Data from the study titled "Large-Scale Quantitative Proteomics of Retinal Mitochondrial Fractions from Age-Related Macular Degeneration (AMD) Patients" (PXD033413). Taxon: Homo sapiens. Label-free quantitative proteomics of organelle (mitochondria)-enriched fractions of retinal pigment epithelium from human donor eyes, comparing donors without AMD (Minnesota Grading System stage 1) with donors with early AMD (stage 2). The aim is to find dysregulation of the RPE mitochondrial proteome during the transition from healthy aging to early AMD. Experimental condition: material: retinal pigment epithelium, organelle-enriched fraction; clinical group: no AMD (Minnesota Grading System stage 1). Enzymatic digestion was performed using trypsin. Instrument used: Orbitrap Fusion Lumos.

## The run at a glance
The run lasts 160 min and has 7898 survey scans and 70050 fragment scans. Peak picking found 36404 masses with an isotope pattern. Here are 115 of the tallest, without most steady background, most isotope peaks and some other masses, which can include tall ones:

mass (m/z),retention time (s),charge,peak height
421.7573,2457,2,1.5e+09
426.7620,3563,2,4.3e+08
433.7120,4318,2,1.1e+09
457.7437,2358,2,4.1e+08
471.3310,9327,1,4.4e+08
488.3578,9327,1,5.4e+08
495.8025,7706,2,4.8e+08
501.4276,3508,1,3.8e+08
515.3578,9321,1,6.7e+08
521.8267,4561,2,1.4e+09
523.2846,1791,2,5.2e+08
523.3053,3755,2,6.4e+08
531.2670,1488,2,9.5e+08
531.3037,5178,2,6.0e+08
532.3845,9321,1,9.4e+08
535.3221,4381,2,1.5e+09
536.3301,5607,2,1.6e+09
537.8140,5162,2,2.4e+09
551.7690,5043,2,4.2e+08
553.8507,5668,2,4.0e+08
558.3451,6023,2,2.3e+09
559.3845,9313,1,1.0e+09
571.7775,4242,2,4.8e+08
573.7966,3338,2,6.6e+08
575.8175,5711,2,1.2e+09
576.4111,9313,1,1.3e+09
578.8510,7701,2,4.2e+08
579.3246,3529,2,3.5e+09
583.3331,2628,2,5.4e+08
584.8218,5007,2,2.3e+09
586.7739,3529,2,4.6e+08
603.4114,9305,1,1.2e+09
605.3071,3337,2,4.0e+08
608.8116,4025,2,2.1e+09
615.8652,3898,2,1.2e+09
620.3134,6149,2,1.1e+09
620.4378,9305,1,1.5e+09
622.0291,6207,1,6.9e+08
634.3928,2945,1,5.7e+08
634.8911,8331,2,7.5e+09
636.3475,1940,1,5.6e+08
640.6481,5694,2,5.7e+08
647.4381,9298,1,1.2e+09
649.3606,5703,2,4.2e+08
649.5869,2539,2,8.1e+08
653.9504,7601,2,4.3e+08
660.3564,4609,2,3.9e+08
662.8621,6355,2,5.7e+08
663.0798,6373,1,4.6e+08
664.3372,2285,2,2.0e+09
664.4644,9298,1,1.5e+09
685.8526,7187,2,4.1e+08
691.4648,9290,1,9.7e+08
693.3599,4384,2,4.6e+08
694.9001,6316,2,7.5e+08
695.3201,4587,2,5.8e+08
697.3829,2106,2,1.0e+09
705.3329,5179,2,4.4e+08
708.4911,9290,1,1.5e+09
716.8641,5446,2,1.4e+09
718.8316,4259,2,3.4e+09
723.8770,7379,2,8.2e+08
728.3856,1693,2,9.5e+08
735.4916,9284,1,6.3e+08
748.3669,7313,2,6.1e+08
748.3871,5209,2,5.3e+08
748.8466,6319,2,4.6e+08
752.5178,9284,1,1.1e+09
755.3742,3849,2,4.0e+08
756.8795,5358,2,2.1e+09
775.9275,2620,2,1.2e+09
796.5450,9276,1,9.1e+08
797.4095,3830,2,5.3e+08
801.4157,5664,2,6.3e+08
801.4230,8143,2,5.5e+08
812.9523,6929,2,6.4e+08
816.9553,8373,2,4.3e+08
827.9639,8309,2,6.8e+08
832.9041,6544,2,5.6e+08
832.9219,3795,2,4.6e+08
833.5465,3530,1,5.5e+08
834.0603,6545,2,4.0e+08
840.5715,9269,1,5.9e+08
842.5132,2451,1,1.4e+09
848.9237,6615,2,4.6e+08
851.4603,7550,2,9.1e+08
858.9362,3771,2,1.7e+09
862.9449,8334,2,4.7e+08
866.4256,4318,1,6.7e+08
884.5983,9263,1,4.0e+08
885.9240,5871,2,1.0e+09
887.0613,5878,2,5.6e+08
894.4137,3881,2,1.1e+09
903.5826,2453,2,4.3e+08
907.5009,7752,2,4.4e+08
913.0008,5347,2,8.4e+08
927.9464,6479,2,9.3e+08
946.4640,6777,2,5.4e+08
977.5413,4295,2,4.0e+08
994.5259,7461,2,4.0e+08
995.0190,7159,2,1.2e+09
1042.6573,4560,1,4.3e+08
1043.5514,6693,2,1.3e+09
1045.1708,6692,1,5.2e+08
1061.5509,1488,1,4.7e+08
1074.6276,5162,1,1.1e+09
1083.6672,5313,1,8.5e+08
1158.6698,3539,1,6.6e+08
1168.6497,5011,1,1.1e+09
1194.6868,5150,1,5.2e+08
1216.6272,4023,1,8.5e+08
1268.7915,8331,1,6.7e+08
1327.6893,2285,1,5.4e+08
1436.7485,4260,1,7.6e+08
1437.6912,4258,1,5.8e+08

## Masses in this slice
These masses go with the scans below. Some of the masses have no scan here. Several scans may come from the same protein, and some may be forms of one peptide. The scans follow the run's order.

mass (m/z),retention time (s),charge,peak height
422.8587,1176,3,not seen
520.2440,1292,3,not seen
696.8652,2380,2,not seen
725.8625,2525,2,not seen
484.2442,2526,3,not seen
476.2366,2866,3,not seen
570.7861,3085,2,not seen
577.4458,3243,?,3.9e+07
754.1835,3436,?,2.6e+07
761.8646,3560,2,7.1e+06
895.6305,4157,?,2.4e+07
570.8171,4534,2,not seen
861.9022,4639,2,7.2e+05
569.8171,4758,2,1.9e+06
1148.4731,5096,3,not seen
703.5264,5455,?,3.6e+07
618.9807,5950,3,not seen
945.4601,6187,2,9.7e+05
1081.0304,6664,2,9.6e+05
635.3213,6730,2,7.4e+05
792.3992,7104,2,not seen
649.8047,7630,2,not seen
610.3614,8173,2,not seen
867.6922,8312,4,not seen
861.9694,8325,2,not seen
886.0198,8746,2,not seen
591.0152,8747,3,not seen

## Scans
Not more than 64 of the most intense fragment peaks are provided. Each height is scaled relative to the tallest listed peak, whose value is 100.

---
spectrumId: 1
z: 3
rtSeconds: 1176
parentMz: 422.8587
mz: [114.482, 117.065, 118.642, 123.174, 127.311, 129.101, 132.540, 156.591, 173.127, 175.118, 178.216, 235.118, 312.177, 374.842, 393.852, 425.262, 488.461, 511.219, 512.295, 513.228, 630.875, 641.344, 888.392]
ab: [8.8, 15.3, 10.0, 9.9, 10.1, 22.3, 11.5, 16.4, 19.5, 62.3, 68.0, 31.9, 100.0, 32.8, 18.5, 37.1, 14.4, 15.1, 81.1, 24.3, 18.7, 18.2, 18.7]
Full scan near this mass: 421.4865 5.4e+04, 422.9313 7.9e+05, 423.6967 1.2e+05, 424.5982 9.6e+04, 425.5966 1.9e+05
Leading candidate: SGPHC(cam)SESIHR (prob. 99%)
From: Lysosomal Pro-X carboxypeptidase (PRCP, P42785)
Ion assignments:
175.118 → y1+
312.177 → y2+
156.591 → y2++
425.262 → y3+
512.295 → y4+
641.344 → y5+
888.392 → y7+
513.228 → y8++
374.842 → y9+++
117.065 → a2+
235.118 → internal PH

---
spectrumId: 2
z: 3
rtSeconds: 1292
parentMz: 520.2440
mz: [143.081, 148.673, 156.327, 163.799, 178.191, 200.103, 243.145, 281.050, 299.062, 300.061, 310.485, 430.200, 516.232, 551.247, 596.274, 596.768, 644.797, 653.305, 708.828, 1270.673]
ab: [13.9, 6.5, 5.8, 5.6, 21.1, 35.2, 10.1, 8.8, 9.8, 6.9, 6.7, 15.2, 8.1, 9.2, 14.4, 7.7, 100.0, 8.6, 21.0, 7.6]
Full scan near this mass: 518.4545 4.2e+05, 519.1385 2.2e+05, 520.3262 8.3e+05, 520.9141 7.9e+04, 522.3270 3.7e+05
Leading candidate: AAGAPGAAC(cam)RPGC(cam)SQK (prob. 90%)
From: Protein phosphatase 1 regulatory subunit 3D (PPP1R3D, O95685)
Ion assignments:
596.274 → y11++
644.797 → y12++
708.828 → y14++
143.081 → b2+
200.103 → b3+

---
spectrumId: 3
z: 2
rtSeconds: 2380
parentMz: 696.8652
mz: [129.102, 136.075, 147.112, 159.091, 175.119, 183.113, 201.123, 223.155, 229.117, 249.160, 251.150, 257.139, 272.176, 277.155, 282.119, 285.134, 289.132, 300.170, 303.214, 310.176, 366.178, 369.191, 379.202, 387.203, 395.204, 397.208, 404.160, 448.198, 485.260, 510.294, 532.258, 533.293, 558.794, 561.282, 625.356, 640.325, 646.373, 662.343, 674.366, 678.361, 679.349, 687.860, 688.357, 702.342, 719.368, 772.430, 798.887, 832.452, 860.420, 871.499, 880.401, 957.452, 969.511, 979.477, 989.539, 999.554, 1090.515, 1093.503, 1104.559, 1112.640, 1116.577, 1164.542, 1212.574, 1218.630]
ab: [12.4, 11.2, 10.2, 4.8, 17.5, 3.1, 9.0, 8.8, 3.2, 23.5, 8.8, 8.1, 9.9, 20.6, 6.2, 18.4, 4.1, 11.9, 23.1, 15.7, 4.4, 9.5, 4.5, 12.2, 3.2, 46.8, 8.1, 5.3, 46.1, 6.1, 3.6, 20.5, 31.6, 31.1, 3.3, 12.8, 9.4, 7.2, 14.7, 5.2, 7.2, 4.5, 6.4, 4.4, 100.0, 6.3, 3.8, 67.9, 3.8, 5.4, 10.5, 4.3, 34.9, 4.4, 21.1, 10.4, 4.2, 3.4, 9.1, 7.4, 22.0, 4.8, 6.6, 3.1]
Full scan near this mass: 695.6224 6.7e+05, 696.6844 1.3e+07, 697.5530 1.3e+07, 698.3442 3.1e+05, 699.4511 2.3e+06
Leading candidate: LYFHIGETEKR (prob. 99%)
From: Transmembrane emp24 domain-containing protein 4 (TMED4, Q7Z7H5)
Ion assignments:
175.119 → y1+
303.214 → y2+
662.343 → y5+
719.368 → y6+
832.452 → y7+
969.511 → y8+
485.260 → y8++
1116.577 → y9+
558.794 → y9++
640.325 → y10++
277.155 → b2+
561.282 → b4+
674.366 → b5+
1090.515 → b9+
702.342 → y6-NH3+
249.160 → a2+
646.373 → a5+
687.860 → p-H2O++
688.357 → p-NH3++
223.155 → internal HI-CO
251.150 → internal HI
257.139 → internal FH-CO
285.134 → internal FH
448.198 → internal YFH
136.075 → imm(Y)

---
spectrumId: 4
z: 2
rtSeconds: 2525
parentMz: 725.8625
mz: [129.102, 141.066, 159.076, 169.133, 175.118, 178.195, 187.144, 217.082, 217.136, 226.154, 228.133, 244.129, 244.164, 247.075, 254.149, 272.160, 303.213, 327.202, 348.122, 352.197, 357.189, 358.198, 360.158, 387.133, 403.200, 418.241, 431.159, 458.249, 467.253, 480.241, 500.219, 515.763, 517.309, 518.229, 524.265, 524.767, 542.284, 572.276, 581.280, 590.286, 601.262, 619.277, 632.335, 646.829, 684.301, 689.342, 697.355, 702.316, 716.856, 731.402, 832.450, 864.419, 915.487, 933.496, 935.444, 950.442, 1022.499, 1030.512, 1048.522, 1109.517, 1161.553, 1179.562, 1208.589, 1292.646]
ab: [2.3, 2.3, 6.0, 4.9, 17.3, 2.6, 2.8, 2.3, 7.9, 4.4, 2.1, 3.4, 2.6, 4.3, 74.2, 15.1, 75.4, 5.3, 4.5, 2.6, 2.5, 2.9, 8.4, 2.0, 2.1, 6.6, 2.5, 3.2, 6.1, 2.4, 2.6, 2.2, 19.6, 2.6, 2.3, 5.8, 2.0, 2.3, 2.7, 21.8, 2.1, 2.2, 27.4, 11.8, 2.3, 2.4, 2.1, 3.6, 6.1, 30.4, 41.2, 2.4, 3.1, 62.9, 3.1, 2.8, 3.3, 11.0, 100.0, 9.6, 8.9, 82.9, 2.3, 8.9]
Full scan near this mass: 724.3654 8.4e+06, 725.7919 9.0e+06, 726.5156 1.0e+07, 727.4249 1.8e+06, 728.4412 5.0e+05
Leading candidate: GTIMDTTVDVDKR (prob. 99%)
From: Dehydrogenase/reductase SDR family member 7B (DHRS7B, Q6IAN0)
Ion assignments:
175.118 → y1+
303.213 → y2+
418.241 → y3+
517.309 → y4+
632.335 → y5+
731.402 → y6+
832.450 → y7+
933.496 → y8+
467.253 → y8++
1048.522 → y9+
524.767 → y9++
1179.562 → y10+
590.286 → y10++
1292.646 → y11+
646.829 → y11++
697.355 → y12++
159.076 → b2+
272.160 → b3+
403.200 → b4+
518.229 → b5+
619.277 → b6+
915.487 → y8-H2O+
458.249 → y8-H2O++
1030.512 → y9-H2O+
515.763 → y9-H2O++
1161.553 → y10-H2O+
581.280 → y10-H2O++
141.066 → b2-H2O+
254.149 → b3-H2O+
500.219 → b5-H2O+
601.262 → b6-H2O+
702.316 → b7-H2O+
244.164 → a3+
716.856 → p-H2O++
217.082 → internal DT
244.129 → internal DK
247.075 → internal MD
348.122 → internal MDT
360.158 → internal IMD

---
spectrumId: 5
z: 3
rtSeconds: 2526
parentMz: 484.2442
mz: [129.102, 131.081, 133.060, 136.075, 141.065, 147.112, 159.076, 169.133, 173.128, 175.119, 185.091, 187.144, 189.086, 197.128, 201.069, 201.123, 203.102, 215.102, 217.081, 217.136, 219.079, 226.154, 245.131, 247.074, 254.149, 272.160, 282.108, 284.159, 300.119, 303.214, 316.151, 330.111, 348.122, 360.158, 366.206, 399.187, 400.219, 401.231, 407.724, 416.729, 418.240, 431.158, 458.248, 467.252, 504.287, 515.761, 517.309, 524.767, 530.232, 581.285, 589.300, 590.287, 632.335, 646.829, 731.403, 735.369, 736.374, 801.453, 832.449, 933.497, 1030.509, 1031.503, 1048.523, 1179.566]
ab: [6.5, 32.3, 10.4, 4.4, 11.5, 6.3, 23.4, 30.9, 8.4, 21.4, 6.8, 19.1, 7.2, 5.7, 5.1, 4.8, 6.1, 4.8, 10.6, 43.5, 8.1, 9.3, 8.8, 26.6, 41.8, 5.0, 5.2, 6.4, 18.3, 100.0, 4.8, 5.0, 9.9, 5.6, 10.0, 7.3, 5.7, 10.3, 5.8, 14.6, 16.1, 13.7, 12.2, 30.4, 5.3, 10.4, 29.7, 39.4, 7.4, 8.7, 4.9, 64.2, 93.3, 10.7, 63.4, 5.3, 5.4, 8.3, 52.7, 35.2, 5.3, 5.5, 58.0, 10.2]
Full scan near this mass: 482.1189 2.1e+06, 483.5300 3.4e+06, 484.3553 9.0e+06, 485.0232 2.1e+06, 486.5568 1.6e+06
The same neutral mass as scan 4, at another charge and at about the same time. Recurring here: that scan's y7+, y8+, y8++, y9+, y9++, y10+, y10++ and y11++.
Leading candidate: GTIMDTTVDVDKR (prob. 99%)
From: Dehydrogenase/reductase SDR family member 7B (DHRS7B, Q6IAN0)
Ion assignments:
175.119 → y1+
303.214 → y2+
418.240 → y3+
517.309 → y4+
632.335 → y5+
731.403 → y6+
366.206 → y6++
832.449 → y7+
416.729 → y7++
933.497 → y8+
467.252 → y8++
1048.523 → y9+
524.767 → y9++
1179.566 → y10+
590.287 → y10++
646.829 → y11++
159.076 → b2+
272.160 → b3+
407.724 → y7-H2O++
458.248 → y8-H2O++
1030.509 → y9-H2O+
1031.503 → y9-NH3+
515.761 → y9-H2O++
581.285 → y10-H2O++
141.065 → b2-H2O+
254.149 → b3-H2O+
131.081 → a2+
173.128 → internal TV-CO
185.091 → internal TT-H2O
189.086 → internal DT-CO
201.123 → internal TV
203.102 → internal TT
215.102 → internal VD
217.081 → internal DT
217.136 → internal IM-CO
219.079 → internal MD-CO
245.131 → internal IM
247.074 → internal MD
316.151 → internal TVD
330.111 → internal MDT-H2O
348.122 → internal MDT
360.158 → internal IMD

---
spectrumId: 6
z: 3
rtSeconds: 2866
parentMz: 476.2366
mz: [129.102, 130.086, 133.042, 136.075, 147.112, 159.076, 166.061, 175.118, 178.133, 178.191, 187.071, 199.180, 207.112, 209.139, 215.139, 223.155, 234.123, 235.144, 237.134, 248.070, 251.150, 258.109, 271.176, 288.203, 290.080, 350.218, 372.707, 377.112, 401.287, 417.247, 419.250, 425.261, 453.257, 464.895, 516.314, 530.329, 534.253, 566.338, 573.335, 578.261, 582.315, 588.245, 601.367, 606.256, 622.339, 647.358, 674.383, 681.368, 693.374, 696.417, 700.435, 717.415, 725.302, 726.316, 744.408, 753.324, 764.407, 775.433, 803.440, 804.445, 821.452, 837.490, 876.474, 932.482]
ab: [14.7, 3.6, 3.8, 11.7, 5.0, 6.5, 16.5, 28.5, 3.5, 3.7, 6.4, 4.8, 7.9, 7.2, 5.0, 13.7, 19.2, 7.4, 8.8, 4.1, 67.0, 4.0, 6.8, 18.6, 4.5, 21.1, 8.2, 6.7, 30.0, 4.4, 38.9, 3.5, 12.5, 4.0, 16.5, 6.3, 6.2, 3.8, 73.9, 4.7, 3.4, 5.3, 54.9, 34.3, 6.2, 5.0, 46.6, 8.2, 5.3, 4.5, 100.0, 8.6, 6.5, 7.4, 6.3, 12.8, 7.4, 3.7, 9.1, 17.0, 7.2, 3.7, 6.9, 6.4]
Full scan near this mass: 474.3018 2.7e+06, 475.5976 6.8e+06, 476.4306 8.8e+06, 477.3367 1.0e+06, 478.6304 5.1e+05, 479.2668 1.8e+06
Leading candidate: KTSC(cam)EFTGDILR (prob. 99%)
From: V-type proton ATPase subunit B, brain isoform (ATP6V1B2, P21281)
Ion assignments:
175.118 → y1+
288.203 → y2+
401.287 → y3+
516.314 → y4+
573.335 → y5+
674.383 → y6+
821.452 → y7+
606.256 → b5+
753.324 → b6+
271.176 → y2-NH3+
803.440 → y7-H2O+
932.482 → y8-H2O+
588.245 → b5-H2O+
578.261 → a5+
377.112 → internal SC(cam)E
133.042 → imm(C(cam))

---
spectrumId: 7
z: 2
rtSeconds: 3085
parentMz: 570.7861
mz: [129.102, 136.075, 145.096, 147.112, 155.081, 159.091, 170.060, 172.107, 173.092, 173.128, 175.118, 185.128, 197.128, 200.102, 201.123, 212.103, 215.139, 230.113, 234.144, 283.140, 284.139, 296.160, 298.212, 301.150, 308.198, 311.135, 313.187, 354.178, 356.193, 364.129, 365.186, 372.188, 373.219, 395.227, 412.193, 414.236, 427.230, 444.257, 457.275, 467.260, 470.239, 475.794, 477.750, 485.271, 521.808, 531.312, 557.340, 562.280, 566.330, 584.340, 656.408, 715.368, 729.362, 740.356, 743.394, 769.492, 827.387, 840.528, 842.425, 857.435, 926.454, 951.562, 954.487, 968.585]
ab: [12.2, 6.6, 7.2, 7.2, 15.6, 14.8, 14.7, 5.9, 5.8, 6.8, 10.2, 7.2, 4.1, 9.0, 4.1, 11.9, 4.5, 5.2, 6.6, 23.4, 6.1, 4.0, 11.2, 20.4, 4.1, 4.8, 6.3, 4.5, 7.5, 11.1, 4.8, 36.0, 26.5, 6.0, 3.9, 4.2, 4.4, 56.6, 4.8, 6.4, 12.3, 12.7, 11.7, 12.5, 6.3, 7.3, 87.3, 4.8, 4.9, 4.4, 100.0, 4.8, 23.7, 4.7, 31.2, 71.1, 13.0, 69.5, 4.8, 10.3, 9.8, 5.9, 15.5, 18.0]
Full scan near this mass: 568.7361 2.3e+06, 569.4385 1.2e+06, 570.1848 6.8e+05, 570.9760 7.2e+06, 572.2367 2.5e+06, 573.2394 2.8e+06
Leading candidate: WPNPDSPISK (prob. 90%)
From: Receptor-type tyrosine-protein phosphatase zeta (PTPRZ1, P23471)
Ion assignments:
147.112 → y1+
234.144 → y2+
531.312 → y5+
743.394 → y7+
857.435 → y8+
954.487 → y9+
477.750 → y9++
284.139 → b2+
129.102 → y1-H2O+
159.091 → imm(W)
Likely interfering peptide: ATQALVLAPTR [z=2] - b2+ 173.092, y1+ 175.118, b3+ 301.150, b4+ 372.188, y3+ 373.219, y4+ 444.257, b5+ 485.271, y5+ 557.340, b6+ 584.340, y6+ 656.408, y7+ 769.492, y8+ 840.528, y9+ 968.585

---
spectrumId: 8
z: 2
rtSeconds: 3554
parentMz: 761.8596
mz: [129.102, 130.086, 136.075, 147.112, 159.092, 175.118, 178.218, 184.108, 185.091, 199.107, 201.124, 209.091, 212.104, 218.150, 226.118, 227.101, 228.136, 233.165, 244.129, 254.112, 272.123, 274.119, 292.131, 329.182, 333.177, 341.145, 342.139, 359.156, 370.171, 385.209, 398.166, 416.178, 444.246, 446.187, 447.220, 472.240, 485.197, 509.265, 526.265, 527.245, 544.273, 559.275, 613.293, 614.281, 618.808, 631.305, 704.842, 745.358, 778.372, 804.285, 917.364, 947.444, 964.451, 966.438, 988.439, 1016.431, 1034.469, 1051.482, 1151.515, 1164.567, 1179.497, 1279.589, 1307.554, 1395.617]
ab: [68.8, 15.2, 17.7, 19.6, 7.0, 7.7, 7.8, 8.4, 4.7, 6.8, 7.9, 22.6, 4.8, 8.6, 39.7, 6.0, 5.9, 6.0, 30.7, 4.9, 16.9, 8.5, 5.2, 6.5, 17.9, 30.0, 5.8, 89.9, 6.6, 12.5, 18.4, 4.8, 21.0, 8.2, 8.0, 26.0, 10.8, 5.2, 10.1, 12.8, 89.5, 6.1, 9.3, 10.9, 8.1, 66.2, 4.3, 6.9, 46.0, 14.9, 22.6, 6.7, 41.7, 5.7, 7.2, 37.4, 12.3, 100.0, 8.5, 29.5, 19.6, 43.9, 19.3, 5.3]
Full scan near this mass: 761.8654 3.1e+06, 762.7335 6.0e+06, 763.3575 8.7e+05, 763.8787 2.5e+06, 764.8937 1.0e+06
Leading candidate: DKDISWFSPNGEK (prob. 99%)
From: Neural cell adhesion molecule 1 (NCAM1, P13591)
Ion assignments:
147.112 → y1+
333.177 → y3+
447.220 → y4+
544.273 → y5+
631.305 → y6+
778.372 → y7+
964.451 → y8+
1051.482 → y9+
1164.567 → y10+
1279.589 → y11+
244.129 → b2+
359.156 → b3+
472.240 → b4+
559.275 → b5+
745.358 → b6+
129.102 → y1-H2O+
130.086 → y1-NH3+
526.265 → y5-H2O+
527.245 → y5-NH3+
613.293 → y6-H2O+
614.281 → y6-NH3+
226.118 → b2-H2O+
227.101 → b2-NH3+
341.145 → b3-H2O+
444.246 → a4+
184.108 → internal PN-CO
185.091 → internal SP
201.124 → internal IS
212.104 → internal PN
274.119 → internal SW
398.166 → internal PNGE
159.092 → imm(W)

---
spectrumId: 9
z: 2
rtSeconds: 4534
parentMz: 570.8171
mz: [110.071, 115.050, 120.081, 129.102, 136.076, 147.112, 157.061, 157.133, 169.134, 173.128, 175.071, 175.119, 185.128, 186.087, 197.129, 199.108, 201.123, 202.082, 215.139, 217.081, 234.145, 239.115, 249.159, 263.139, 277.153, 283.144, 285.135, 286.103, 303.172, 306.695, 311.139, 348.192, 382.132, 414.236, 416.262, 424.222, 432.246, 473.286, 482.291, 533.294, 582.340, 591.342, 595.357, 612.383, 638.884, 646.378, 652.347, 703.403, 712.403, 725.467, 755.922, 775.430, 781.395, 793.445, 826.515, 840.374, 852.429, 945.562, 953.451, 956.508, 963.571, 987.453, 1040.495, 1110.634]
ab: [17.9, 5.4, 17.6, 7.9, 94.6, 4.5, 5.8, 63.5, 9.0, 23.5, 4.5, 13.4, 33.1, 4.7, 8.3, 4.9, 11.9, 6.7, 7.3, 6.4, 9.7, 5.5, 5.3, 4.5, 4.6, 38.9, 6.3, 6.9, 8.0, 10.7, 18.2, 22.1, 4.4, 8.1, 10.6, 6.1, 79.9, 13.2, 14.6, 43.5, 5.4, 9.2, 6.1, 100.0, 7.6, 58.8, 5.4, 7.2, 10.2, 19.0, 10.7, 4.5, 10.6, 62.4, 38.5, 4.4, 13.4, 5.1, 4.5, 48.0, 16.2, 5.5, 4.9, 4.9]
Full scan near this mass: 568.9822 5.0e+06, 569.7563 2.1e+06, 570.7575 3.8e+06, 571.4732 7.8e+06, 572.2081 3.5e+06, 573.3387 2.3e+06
Leading candidate: ALYFITPTSK (prob. 99%)
From: Syntaxin-binding protein 3 (STXBP3, O00186)
Ion assignments:
147.112 → y1+
234.145 → y2+
432.246 → y4+
533.294 → y5+
646.378 → y6+
793.445 → y7+
956.508 → y8+
185.128 → b2+
348.192 → b3+
129.102 → y1-H2O+
414.236 → y4-H2O+
775.430 → y7-H2O+
157.133 → a2+
197.129 → internal IT-H2O
199.108 → internal TP
215.139 → internal IT
249.159 → internal LY-CO
277.153 → internal LY
283.144 → internal YF-CO
311.139 → internal YF
424.222 → internal LYF
120.081 → imm(F)
136.076 → imm(Y)
Likely interfering peptide: GGSSEIAFHTIPVIQR [z=3] - b2+ 115.050, y1+ 175.119, b3+ 202.082, y3+ 416.262, y5+ 612.383, y6+ 725.467, y7+ 826.515, y8+ 963.571, b10+ 987.453

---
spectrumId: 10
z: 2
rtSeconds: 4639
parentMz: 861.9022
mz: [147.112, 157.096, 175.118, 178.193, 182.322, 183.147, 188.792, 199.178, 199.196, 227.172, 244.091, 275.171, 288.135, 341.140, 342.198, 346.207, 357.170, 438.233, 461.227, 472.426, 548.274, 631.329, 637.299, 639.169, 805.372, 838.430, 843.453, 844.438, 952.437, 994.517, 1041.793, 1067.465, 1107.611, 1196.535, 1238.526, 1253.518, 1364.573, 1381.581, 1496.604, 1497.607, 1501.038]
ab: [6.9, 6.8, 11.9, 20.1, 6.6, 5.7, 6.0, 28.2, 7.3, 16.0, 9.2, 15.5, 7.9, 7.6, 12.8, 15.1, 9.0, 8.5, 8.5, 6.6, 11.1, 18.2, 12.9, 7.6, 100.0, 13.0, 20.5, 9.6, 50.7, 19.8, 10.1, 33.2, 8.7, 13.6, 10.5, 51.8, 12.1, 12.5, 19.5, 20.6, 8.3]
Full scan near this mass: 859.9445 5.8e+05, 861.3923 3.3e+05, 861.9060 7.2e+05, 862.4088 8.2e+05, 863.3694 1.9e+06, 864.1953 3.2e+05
Leading candidate: ILDQGEDFPASE(me)MTR (prob. 80%)
From: Endoplasmic reticulum resident protein 29 (ERP29, P30040), if the peptide is right
Ion assignments:
175.118 → y1+
637.299 → y5+
805.372 → y7+
952.437 → y8+
1067.465 → y9+
1196.535 → y10+
1253.518 → y11+
1381.581 → y12+
1496.604 → y13+
227.172 → b2+
342.198 → b3+
1364.573 → y12-NH3+
199.178 → a2+
244.091 → internal DQ
357.170 → internal LDQ
1497.607 → y13+ iso1

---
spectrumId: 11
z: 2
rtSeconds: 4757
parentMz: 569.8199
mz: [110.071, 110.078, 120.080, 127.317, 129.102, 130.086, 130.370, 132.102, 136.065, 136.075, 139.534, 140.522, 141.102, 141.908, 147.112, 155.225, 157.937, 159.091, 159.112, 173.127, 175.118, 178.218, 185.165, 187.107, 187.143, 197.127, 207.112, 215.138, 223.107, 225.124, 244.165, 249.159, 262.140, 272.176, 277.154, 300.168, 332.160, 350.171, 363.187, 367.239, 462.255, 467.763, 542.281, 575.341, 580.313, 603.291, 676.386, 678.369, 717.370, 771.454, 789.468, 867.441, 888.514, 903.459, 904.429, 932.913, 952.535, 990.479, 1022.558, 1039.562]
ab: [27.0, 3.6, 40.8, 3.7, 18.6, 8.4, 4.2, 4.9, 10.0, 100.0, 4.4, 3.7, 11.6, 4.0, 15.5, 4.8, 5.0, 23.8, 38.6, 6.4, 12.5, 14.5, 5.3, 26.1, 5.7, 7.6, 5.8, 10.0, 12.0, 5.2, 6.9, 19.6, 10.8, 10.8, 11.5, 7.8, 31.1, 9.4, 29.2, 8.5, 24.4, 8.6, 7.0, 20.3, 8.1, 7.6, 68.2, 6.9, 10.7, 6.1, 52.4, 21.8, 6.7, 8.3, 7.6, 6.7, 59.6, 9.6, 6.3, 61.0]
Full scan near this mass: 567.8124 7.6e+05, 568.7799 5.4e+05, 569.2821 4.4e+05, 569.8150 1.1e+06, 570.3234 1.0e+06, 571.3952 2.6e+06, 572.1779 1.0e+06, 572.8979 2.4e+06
Leading candidate: VSYLTLVTDK (prob. 99%)
From: Autophagy protein 5 (ATG5, Q9H1Y0)
Ion assignments:
147.112 → y1+
262.140 → y2+
363.187 → y3+
462.255 → y4+
575.341 → y5+
676.386 → y6+
789.468 → y7+
952.535 → y8+
1039.562 → y9+
187.107 → b2+
350.171 → b3+
129.102 → y1-H2O+
130.086 → y1-NH3+
771.454 → y7-H2O+
467.763 → y8-H2O++
332.160 → b3-H2O+
159.112 → a2+
187.143 → internal LT-CO
197.127 → internal LT-H2O
215.138 → internal LT
249.159 → internal YL-CO
277.154 → internal YL
136.075 → imm(Y)

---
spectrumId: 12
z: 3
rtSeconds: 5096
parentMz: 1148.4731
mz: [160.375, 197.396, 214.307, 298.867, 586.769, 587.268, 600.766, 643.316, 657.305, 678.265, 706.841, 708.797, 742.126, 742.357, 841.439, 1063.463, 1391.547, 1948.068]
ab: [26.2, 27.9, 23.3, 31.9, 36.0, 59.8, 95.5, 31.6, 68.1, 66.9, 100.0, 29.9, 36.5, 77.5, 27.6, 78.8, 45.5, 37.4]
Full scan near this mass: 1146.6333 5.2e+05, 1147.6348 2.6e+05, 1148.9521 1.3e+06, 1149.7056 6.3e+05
Leading candidate: unidentified

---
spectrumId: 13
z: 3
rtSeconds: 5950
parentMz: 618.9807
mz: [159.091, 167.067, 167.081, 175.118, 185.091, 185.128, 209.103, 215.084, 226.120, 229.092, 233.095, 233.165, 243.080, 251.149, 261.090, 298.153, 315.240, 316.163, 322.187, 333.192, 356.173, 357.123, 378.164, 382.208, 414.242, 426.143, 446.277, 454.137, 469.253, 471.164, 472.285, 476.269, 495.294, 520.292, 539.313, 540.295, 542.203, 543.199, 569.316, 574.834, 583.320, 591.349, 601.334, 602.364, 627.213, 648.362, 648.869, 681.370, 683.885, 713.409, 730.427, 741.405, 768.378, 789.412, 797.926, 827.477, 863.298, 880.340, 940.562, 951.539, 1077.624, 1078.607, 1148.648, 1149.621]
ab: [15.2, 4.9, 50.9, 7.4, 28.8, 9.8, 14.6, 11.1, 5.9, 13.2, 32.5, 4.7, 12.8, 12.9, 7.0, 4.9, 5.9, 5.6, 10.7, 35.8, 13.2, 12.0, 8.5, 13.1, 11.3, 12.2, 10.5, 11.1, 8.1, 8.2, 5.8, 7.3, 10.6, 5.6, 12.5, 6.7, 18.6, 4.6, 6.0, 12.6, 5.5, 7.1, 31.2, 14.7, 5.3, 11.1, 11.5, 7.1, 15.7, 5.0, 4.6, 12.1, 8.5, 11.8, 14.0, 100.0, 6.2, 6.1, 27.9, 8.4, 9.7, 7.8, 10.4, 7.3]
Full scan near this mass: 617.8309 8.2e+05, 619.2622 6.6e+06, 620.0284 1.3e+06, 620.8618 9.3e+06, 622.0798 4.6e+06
Leading candidate: EMNNAFAHLPQGVIWK (prob. 99%)
From: UDP-glucuronosyltransferase 3A2 (UGT3A2, Q3SY77)
Ion assignments:
333.192 → y2+
446.277 → y3+
602.364 → y5+
730.427 → y6+
827.477 → y7+
414.242 → y7++
940.562 → y8+
1077.624 → y9+
539.313 → y9++
1148.648 → y10+
574.834 → y10++
648.362 → y11++
683.885 → y12++
797.926 → y14++
261.090 → b2+
316.163 → y2-NH3+
789.412 → y14-NH3++
243.080 → b2-H2O+
357.123 → b3-H2O+
471.164 → b4-H2O+
542.203 → b5-H2O+
233.095 → a2+
209.103 → internal AH
226.120 → internal PQ
229.092 → internal NN
251.149 → internal HL
322.187 → internal AHL
356.173 → internal FAH
382.208 → internal PQGV
469.253 → internal FAHL
495.294 → internal PQGVI
681.370 → internal PQGVIW
159.091 → imm(W)
648.869 → y11++ iso1

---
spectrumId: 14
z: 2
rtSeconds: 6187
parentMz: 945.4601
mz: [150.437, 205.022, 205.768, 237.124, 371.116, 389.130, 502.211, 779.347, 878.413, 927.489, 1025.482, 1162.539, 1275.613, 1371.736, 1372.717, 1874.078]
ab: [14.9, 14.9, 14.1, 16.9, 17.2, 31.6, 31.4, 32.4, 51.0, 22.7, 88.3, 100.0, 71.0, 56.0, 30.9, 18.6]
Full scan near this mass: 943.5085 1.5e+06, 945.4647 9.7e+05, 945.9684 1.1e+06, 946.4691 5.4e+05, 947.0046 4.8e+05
Leading candidate: DGSELILHFVTQC(cam)NTR (prob. 90%)
From: Ubiquinone biosynthesis protein COQ9, mitochondrial (COQ9, O75208)
Ion assignments:
779.347 → y6+
878.413 → y7+
1025.482 → y8+
1162.539 → y9+
1275.613 → y10+
389.130 → b4+
502.211 → b5+
371.116 → b4-H2O+

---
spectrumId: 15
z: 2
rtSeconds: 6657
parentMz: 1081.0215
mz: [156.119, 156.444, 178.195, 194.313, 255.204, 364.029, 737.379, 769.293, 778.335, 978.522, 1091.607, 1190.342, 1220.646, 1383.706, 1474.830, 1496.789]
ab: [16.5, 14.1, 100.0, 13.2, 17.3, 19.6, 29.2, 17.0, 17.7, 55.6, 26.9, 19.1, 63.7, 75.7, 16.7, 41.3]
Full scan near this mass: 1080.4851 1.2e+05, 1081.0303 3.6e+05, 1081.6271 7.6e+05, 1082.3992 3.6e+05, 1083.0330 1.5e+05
Leading candidate: TNGDNYLYEIQLSSITSSR (prob. 90%)
From: Cation-independent mannose-6-phosphate receptor (IGF2R, P11717)
Ion assignments:
737.379 → y7+
978.522 → y9+
1091.607 → y10+
1220.646 → y11+
1383.706 → y12+
1496.789 → y13+
778.335 → b7+

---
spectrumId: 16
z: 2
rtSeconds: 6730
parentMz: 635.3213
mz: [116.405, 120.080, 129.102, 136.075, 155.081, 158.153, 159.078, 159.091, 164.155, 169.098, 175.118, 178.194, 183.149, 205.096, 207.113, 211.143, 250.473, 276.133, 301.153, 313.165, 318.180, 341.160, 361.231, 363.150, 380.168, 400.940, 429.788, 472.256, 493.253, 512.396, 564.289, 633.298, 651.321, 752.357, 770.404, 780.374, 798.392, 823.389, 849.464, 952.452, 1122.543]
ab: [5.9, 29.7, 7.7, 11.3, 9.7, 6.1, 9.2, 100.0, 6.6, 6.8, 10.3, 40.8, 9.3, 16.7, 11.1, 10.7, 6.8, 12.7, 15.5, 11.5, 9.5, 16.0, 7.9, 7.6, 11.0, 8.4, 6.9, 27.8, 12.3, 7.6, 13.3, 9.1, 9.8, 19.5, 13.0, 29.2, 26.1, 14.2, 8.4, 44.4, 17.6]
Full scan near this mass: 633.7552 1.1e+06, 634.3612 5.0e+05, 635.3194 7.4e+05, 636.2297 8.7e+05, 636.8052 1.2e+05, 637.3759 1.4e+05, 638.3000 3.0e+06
Leading candidate: NQHLASFPGWL (prob. 99%)
From: FYVE and coiled-coil domain-containing protein 1 (FYCO1, Q9BQS8)
Ion assignments:
318.180 → y2+
472.256 → y4+
380.168 → b3+
493.253 → b4+
564.289 → b5+
651.321 → b6+
798.392 → b7+
952.452 → b9+
780.374 → b7-H2O+
155.081 → internal PG
159.078 → internal AS
341.160 → internal PGW
120.080 → imm(F)
159.091 → imm(W)

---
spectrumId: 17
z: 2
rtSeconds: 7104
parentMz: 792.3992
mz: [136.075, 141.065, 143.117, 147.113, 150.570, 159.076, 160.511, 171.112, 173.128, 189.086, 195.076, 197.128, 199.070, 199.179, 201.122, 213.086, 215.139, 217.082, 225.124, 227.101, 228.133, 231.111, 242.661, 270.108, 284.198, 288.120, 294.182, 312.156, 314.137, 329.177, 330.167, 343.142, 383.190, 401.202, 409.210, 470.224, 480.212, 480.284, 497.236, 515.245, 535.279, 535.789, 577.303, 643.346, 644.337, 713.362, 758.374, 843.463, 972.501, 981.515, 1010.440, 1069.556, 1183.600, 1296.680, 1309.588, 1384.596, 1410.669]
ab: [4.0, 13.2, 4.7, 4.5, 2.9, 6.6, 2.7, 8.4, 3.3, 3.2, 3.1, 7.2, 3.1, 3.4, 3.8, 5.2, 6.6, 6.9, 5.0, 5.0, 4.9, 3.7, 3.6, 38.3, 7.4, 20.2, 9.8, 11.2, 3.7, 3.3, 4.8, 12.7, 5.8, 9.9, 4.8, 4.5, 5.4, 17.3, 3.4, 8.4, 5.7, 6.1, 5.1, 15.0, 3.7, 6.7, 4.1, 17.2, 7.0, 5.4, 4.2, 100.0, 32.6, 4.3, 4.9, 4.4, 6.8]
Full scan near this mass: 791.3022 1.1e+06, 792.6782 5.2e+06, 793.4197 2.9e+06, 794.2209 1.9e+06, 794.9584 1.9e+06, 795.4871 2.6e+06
Leading candidate: ASELNPESIYSVFK (prob. 99%)
From: Superkiller complex protein 3 (SKIC3, Q6PGP7)
Ion assignments:
147.113 → y1+
294.182 → y2+
480.284 → y4+
643.346 → y5+
843.463 → y7+
972.501 → y8+
1069.556 → y9+
535.279 → y9++
1183.600 → y10+
1296.680 → y11+
713.362 → y12++
159.076 → b2+
288.120 → b3+
401.202 → b4+
515.245 → b5+
141.065 → b2-H2O+
270.108 → b3-H2O+
383.190 → b4-H2O+
497.236 → b5-H2O+
173.128 → internal SI-CO
189.086 → internal SE-CO
199.070 → internal SE-H2O
201.122 → internal SI
217.082 → internal SE
227.101 → internal PE
228.133 → internal LN
312.156 → internal SEL-H2O
330.167 → internal SEL
136.075 → imm(Y)

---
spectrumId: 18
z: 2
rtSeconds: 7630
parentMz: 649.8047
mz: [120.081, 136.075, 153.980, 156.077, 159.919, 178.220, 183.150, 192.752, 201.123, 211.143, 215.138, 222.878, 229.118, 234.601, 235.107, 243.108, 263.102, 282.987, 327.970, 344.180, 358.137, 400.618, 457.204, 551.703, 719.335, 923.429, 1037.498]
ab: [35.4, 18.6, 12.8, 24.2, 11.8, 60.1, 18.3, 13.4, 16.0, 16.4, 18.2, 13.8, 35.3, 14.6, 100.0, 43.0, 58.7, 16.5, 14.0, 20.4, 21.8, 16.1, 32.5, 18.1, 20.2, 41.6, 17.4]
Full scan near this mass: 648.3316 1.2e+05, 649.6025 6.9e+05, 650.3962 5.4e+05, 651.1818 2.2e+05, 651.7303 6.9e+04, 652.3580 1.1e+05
Leading candidate: DFLGFYVVDSH (prob. 99%)
From: Inter-alpha-trypsin inhibitor heavy chain H3 (ITIH3, Q06033)
Ion assignments:
156.077 → y1+
243.108 → y2+
358.137 → y3+
457.204 → y4+
719.335 → y6+
923.429 → y8+
263.102 → b2+
235.107 → a2+
120.081 → imm(F)
136.075 → imm(Y)

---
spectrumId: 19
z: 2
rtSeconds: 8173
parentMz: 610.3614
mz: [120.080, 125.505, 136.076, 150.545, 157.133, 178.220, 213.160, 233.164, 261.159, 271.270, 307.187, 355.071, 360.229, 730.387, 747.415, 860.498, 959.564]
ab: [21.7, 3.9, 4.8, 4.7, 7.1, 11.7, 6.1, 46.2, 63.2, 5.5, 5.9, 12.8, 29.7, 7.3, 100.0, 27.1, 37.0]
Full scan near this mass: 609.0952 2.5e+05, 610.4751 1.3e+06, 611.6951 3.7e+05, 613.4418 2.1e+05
Leading candidate: FLVLPLTFNR (prob. 90%)
From: Xylosyltransferase 2 (XYLT2, Q9H1B5)
Ion assignments:
747.415 → y6+
860.498 → y7+
959.564 → y8+
261.159 → b2+
360.229 → b3+
730.387 → y6-NH3+
233.164 → a2+
213.160 → internal LV
120.080 → imm(F)

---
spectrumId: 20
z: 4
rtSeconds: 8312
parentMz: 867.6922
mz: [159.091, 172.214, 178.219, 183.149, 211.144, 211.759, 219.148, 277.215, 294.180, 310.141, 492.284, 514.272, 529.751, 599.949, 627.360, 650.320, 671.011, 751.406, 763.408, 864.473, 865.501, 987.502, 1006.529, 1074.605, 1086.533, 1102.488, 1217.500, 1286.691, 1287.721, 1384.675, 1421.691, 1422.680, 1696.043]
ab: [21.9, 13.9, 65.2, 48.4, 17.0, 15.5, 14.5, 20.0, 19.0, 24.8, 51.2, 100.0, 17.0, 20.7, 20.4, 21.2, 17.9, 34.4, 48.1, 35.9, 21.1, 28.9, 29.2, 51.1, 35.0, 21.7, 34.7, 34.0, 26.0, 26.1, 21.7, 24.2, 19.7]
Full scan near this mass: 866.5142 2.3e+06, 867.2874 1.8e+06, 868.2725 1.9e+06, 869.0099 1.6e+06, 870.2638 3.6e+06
Leading candidate: GHELVNIYC(cam)PIVVSNAGLFNTYEHLLPGNAR (prob. 60%)
From: All-trans-retinol 13,14-reductase (RETSAT, Q6NUM9), if the peptide is right
Ion assignments:
514.272 → y5+
627.360 → y6+
1006.529 → y9+
1384.675 → y12+
987.502 → y18++
650.320 → b6+
763.408 → b7+

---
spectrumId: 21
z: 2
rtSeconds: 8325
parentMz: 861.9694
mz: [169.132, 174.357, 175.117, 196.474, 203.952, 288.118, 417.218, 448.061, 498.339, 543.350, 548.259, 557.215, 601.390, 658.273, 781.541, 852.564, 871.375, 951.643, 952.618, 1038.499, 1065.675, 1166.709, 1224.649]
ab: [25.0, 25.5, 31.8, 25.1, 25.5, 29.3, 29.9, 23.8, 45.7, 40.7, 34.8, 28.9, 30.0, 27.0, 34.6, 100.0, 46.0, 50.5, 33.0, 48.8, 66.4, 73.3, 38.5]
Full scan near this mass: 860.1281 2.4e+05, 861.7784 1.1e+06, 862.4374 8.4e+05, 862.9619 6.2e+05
Leading candidate: C(pyrocam)YLHTNVALVAPLLR (prob. 70%)
From: Vam6/Vps39-like protein (VPS39, Q96JC1), if the peptide is right
Ion assignments:
175.117 → y1+
498.339 → y4+
781.541 → y7+
852.564 → y8+
951.643 → y9+
1065.675 → y10+
1166.709 → y11+
557.215 → b4+
658.273 → b5+
871.375 → b7+

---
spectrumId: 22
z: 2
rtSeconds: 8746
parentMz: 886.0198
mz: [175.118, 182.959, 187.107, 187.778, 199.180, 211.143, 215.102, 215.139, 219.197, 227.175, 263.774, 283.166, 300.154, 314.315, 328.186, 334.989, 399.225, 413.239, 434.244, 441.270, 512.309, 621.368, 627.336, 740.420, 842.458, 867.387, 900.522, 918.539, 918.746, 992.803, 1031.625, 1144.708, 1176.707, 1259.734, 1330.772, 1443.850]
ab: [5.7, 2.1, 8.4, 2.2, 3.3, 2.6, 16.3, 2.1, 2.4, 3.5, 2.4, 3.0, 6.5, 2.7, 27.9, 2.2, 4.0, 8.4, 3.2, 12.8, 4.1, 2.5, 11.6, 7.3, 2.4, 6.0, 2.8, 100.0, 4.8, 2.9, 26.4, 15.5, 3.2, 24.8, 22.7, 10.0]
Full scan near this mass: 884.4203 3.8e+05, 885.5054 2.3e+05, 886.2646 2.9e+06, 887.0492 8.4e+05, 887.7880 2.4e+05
Leading candidate: DVILADLLPSLAVYLR (prob. 99%)
From: Dehydrogenase/reductase SDR family member 7B (DHRS7B, Q6IAN0)
Ion assignments:
175.118 → y1+
621.368 → y5+
918.539 → y8+
1031.625 → y9+
1144.708 → y10+
1259.734 → y11+
1330.772 → y12+
1443.850 → y13+
215.102 → b2+
328.186 → b3+
441.270 → b4+
512.309 → b5+
627.336 → b6+
740.420 → b7+
434.244 → y3-NH3+
900.522 → y8-H2O+
187.107 → a2+
199.180 → internal IL-CO
211.143 → internal LP
227.175 → internal IL
300.154 → internal LAD
413.239 → internal ILAD

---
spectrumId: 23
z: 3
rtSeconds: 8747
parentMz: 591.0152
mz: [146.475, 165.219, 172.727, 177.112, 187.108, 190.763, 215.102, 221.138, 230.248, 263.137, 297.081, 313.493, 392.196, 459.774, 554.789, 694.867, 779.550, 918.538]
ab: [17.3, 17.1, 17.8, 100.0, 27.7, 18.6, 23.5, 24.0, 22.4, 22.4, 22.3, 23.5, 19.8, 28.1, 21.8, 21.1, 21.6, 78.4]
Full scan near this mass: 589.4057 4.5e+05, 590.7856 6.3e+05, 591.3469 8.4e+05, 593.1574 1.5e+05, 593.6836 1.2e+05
Leading candidate: DVILADLLPSLAVYLR (prob. 60%)
From: Dehydrogenase/reductase SDR family member 7B (DHRS7B, Q6IAN0), if the peptide is right
Ion assignments:
918.538 → y8+
459.774 → y8++
215.102 → b2+
187.108 → a2+

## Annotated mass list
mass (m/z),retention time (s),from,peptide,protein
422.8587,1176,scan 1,SGPHC(cam)SESIHR,PRCP
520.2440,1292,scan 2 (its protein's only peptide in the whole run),AAGAPGAAC(cam)RPGC(cam)SQK,PPP1R3D (rests on one peptide)
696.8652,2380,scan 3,LYFHIGETEKR,TMED4
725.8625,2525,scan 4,GTIMDTTVDVDKR,DHRS7B
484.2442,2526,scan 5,GTIMDTTVDVDKR,DHRS7B
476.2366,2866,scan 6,KTSC(cam)EFTGDILR,ATP6V1B2
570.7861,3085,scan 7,WPNPDSPISK,PTPRZ1
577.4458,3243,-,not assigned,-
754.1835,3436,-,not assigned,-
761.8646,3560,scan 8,DKDISWFSPNGEK,NCAM1
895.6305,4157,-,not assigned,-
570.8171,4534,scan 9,ALYFITPTSK,STXBP3
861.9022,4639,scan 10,ILDQGEDFPASE(me)MTR (uncertain),"ERP29, if the peptide is right"
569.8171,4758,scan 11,VSYLTLVTDK,ATG5
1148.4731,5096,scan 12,not assigned,-
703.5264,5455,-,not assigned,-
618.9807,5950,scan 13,EMNNAFAHLPQGVIWK,UGT3A2
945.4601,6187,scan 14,DGSELILHFVTQC(cam)NTR,COQ9
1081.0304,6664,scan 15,TNGDNYLYEIQLSSITSSR,IGF2R
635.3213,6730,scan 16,NQHLASFPGWL,FYCO1
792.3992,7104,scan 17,ASELNPESIYSVFK,SKIC3
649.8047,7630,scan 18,DFLGFYVVDSH,ITIH3
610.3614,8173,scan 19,FLVLPLTFNR,XYLT2
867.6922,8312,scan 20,GHELVNIYC(cam)PIVVSNAGLFNTYEHLLPGNAR (uncertain),"RETSAT, if the peptide is right"
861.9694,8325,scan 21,C(pyrocam)YLHTNVALVAPLLR (uncertain),"VPS39, if the peptide is right"
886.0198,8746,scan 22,DVILADLLPSLAVYLR,DHRS7B
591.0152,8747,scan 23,DVILADLLPSLAVYLR (uncertain),"DHRS7B, if the peptide is right"

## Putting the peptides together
- Scans 4, 5 and 22: 2 peptides of Dehydrogenase/reductase SDR family member 7B (DHRS7B, Q6IAN0). These scans cover residues 149-161 and 286-301 of its 325 residues. Scan 23 may belong here too.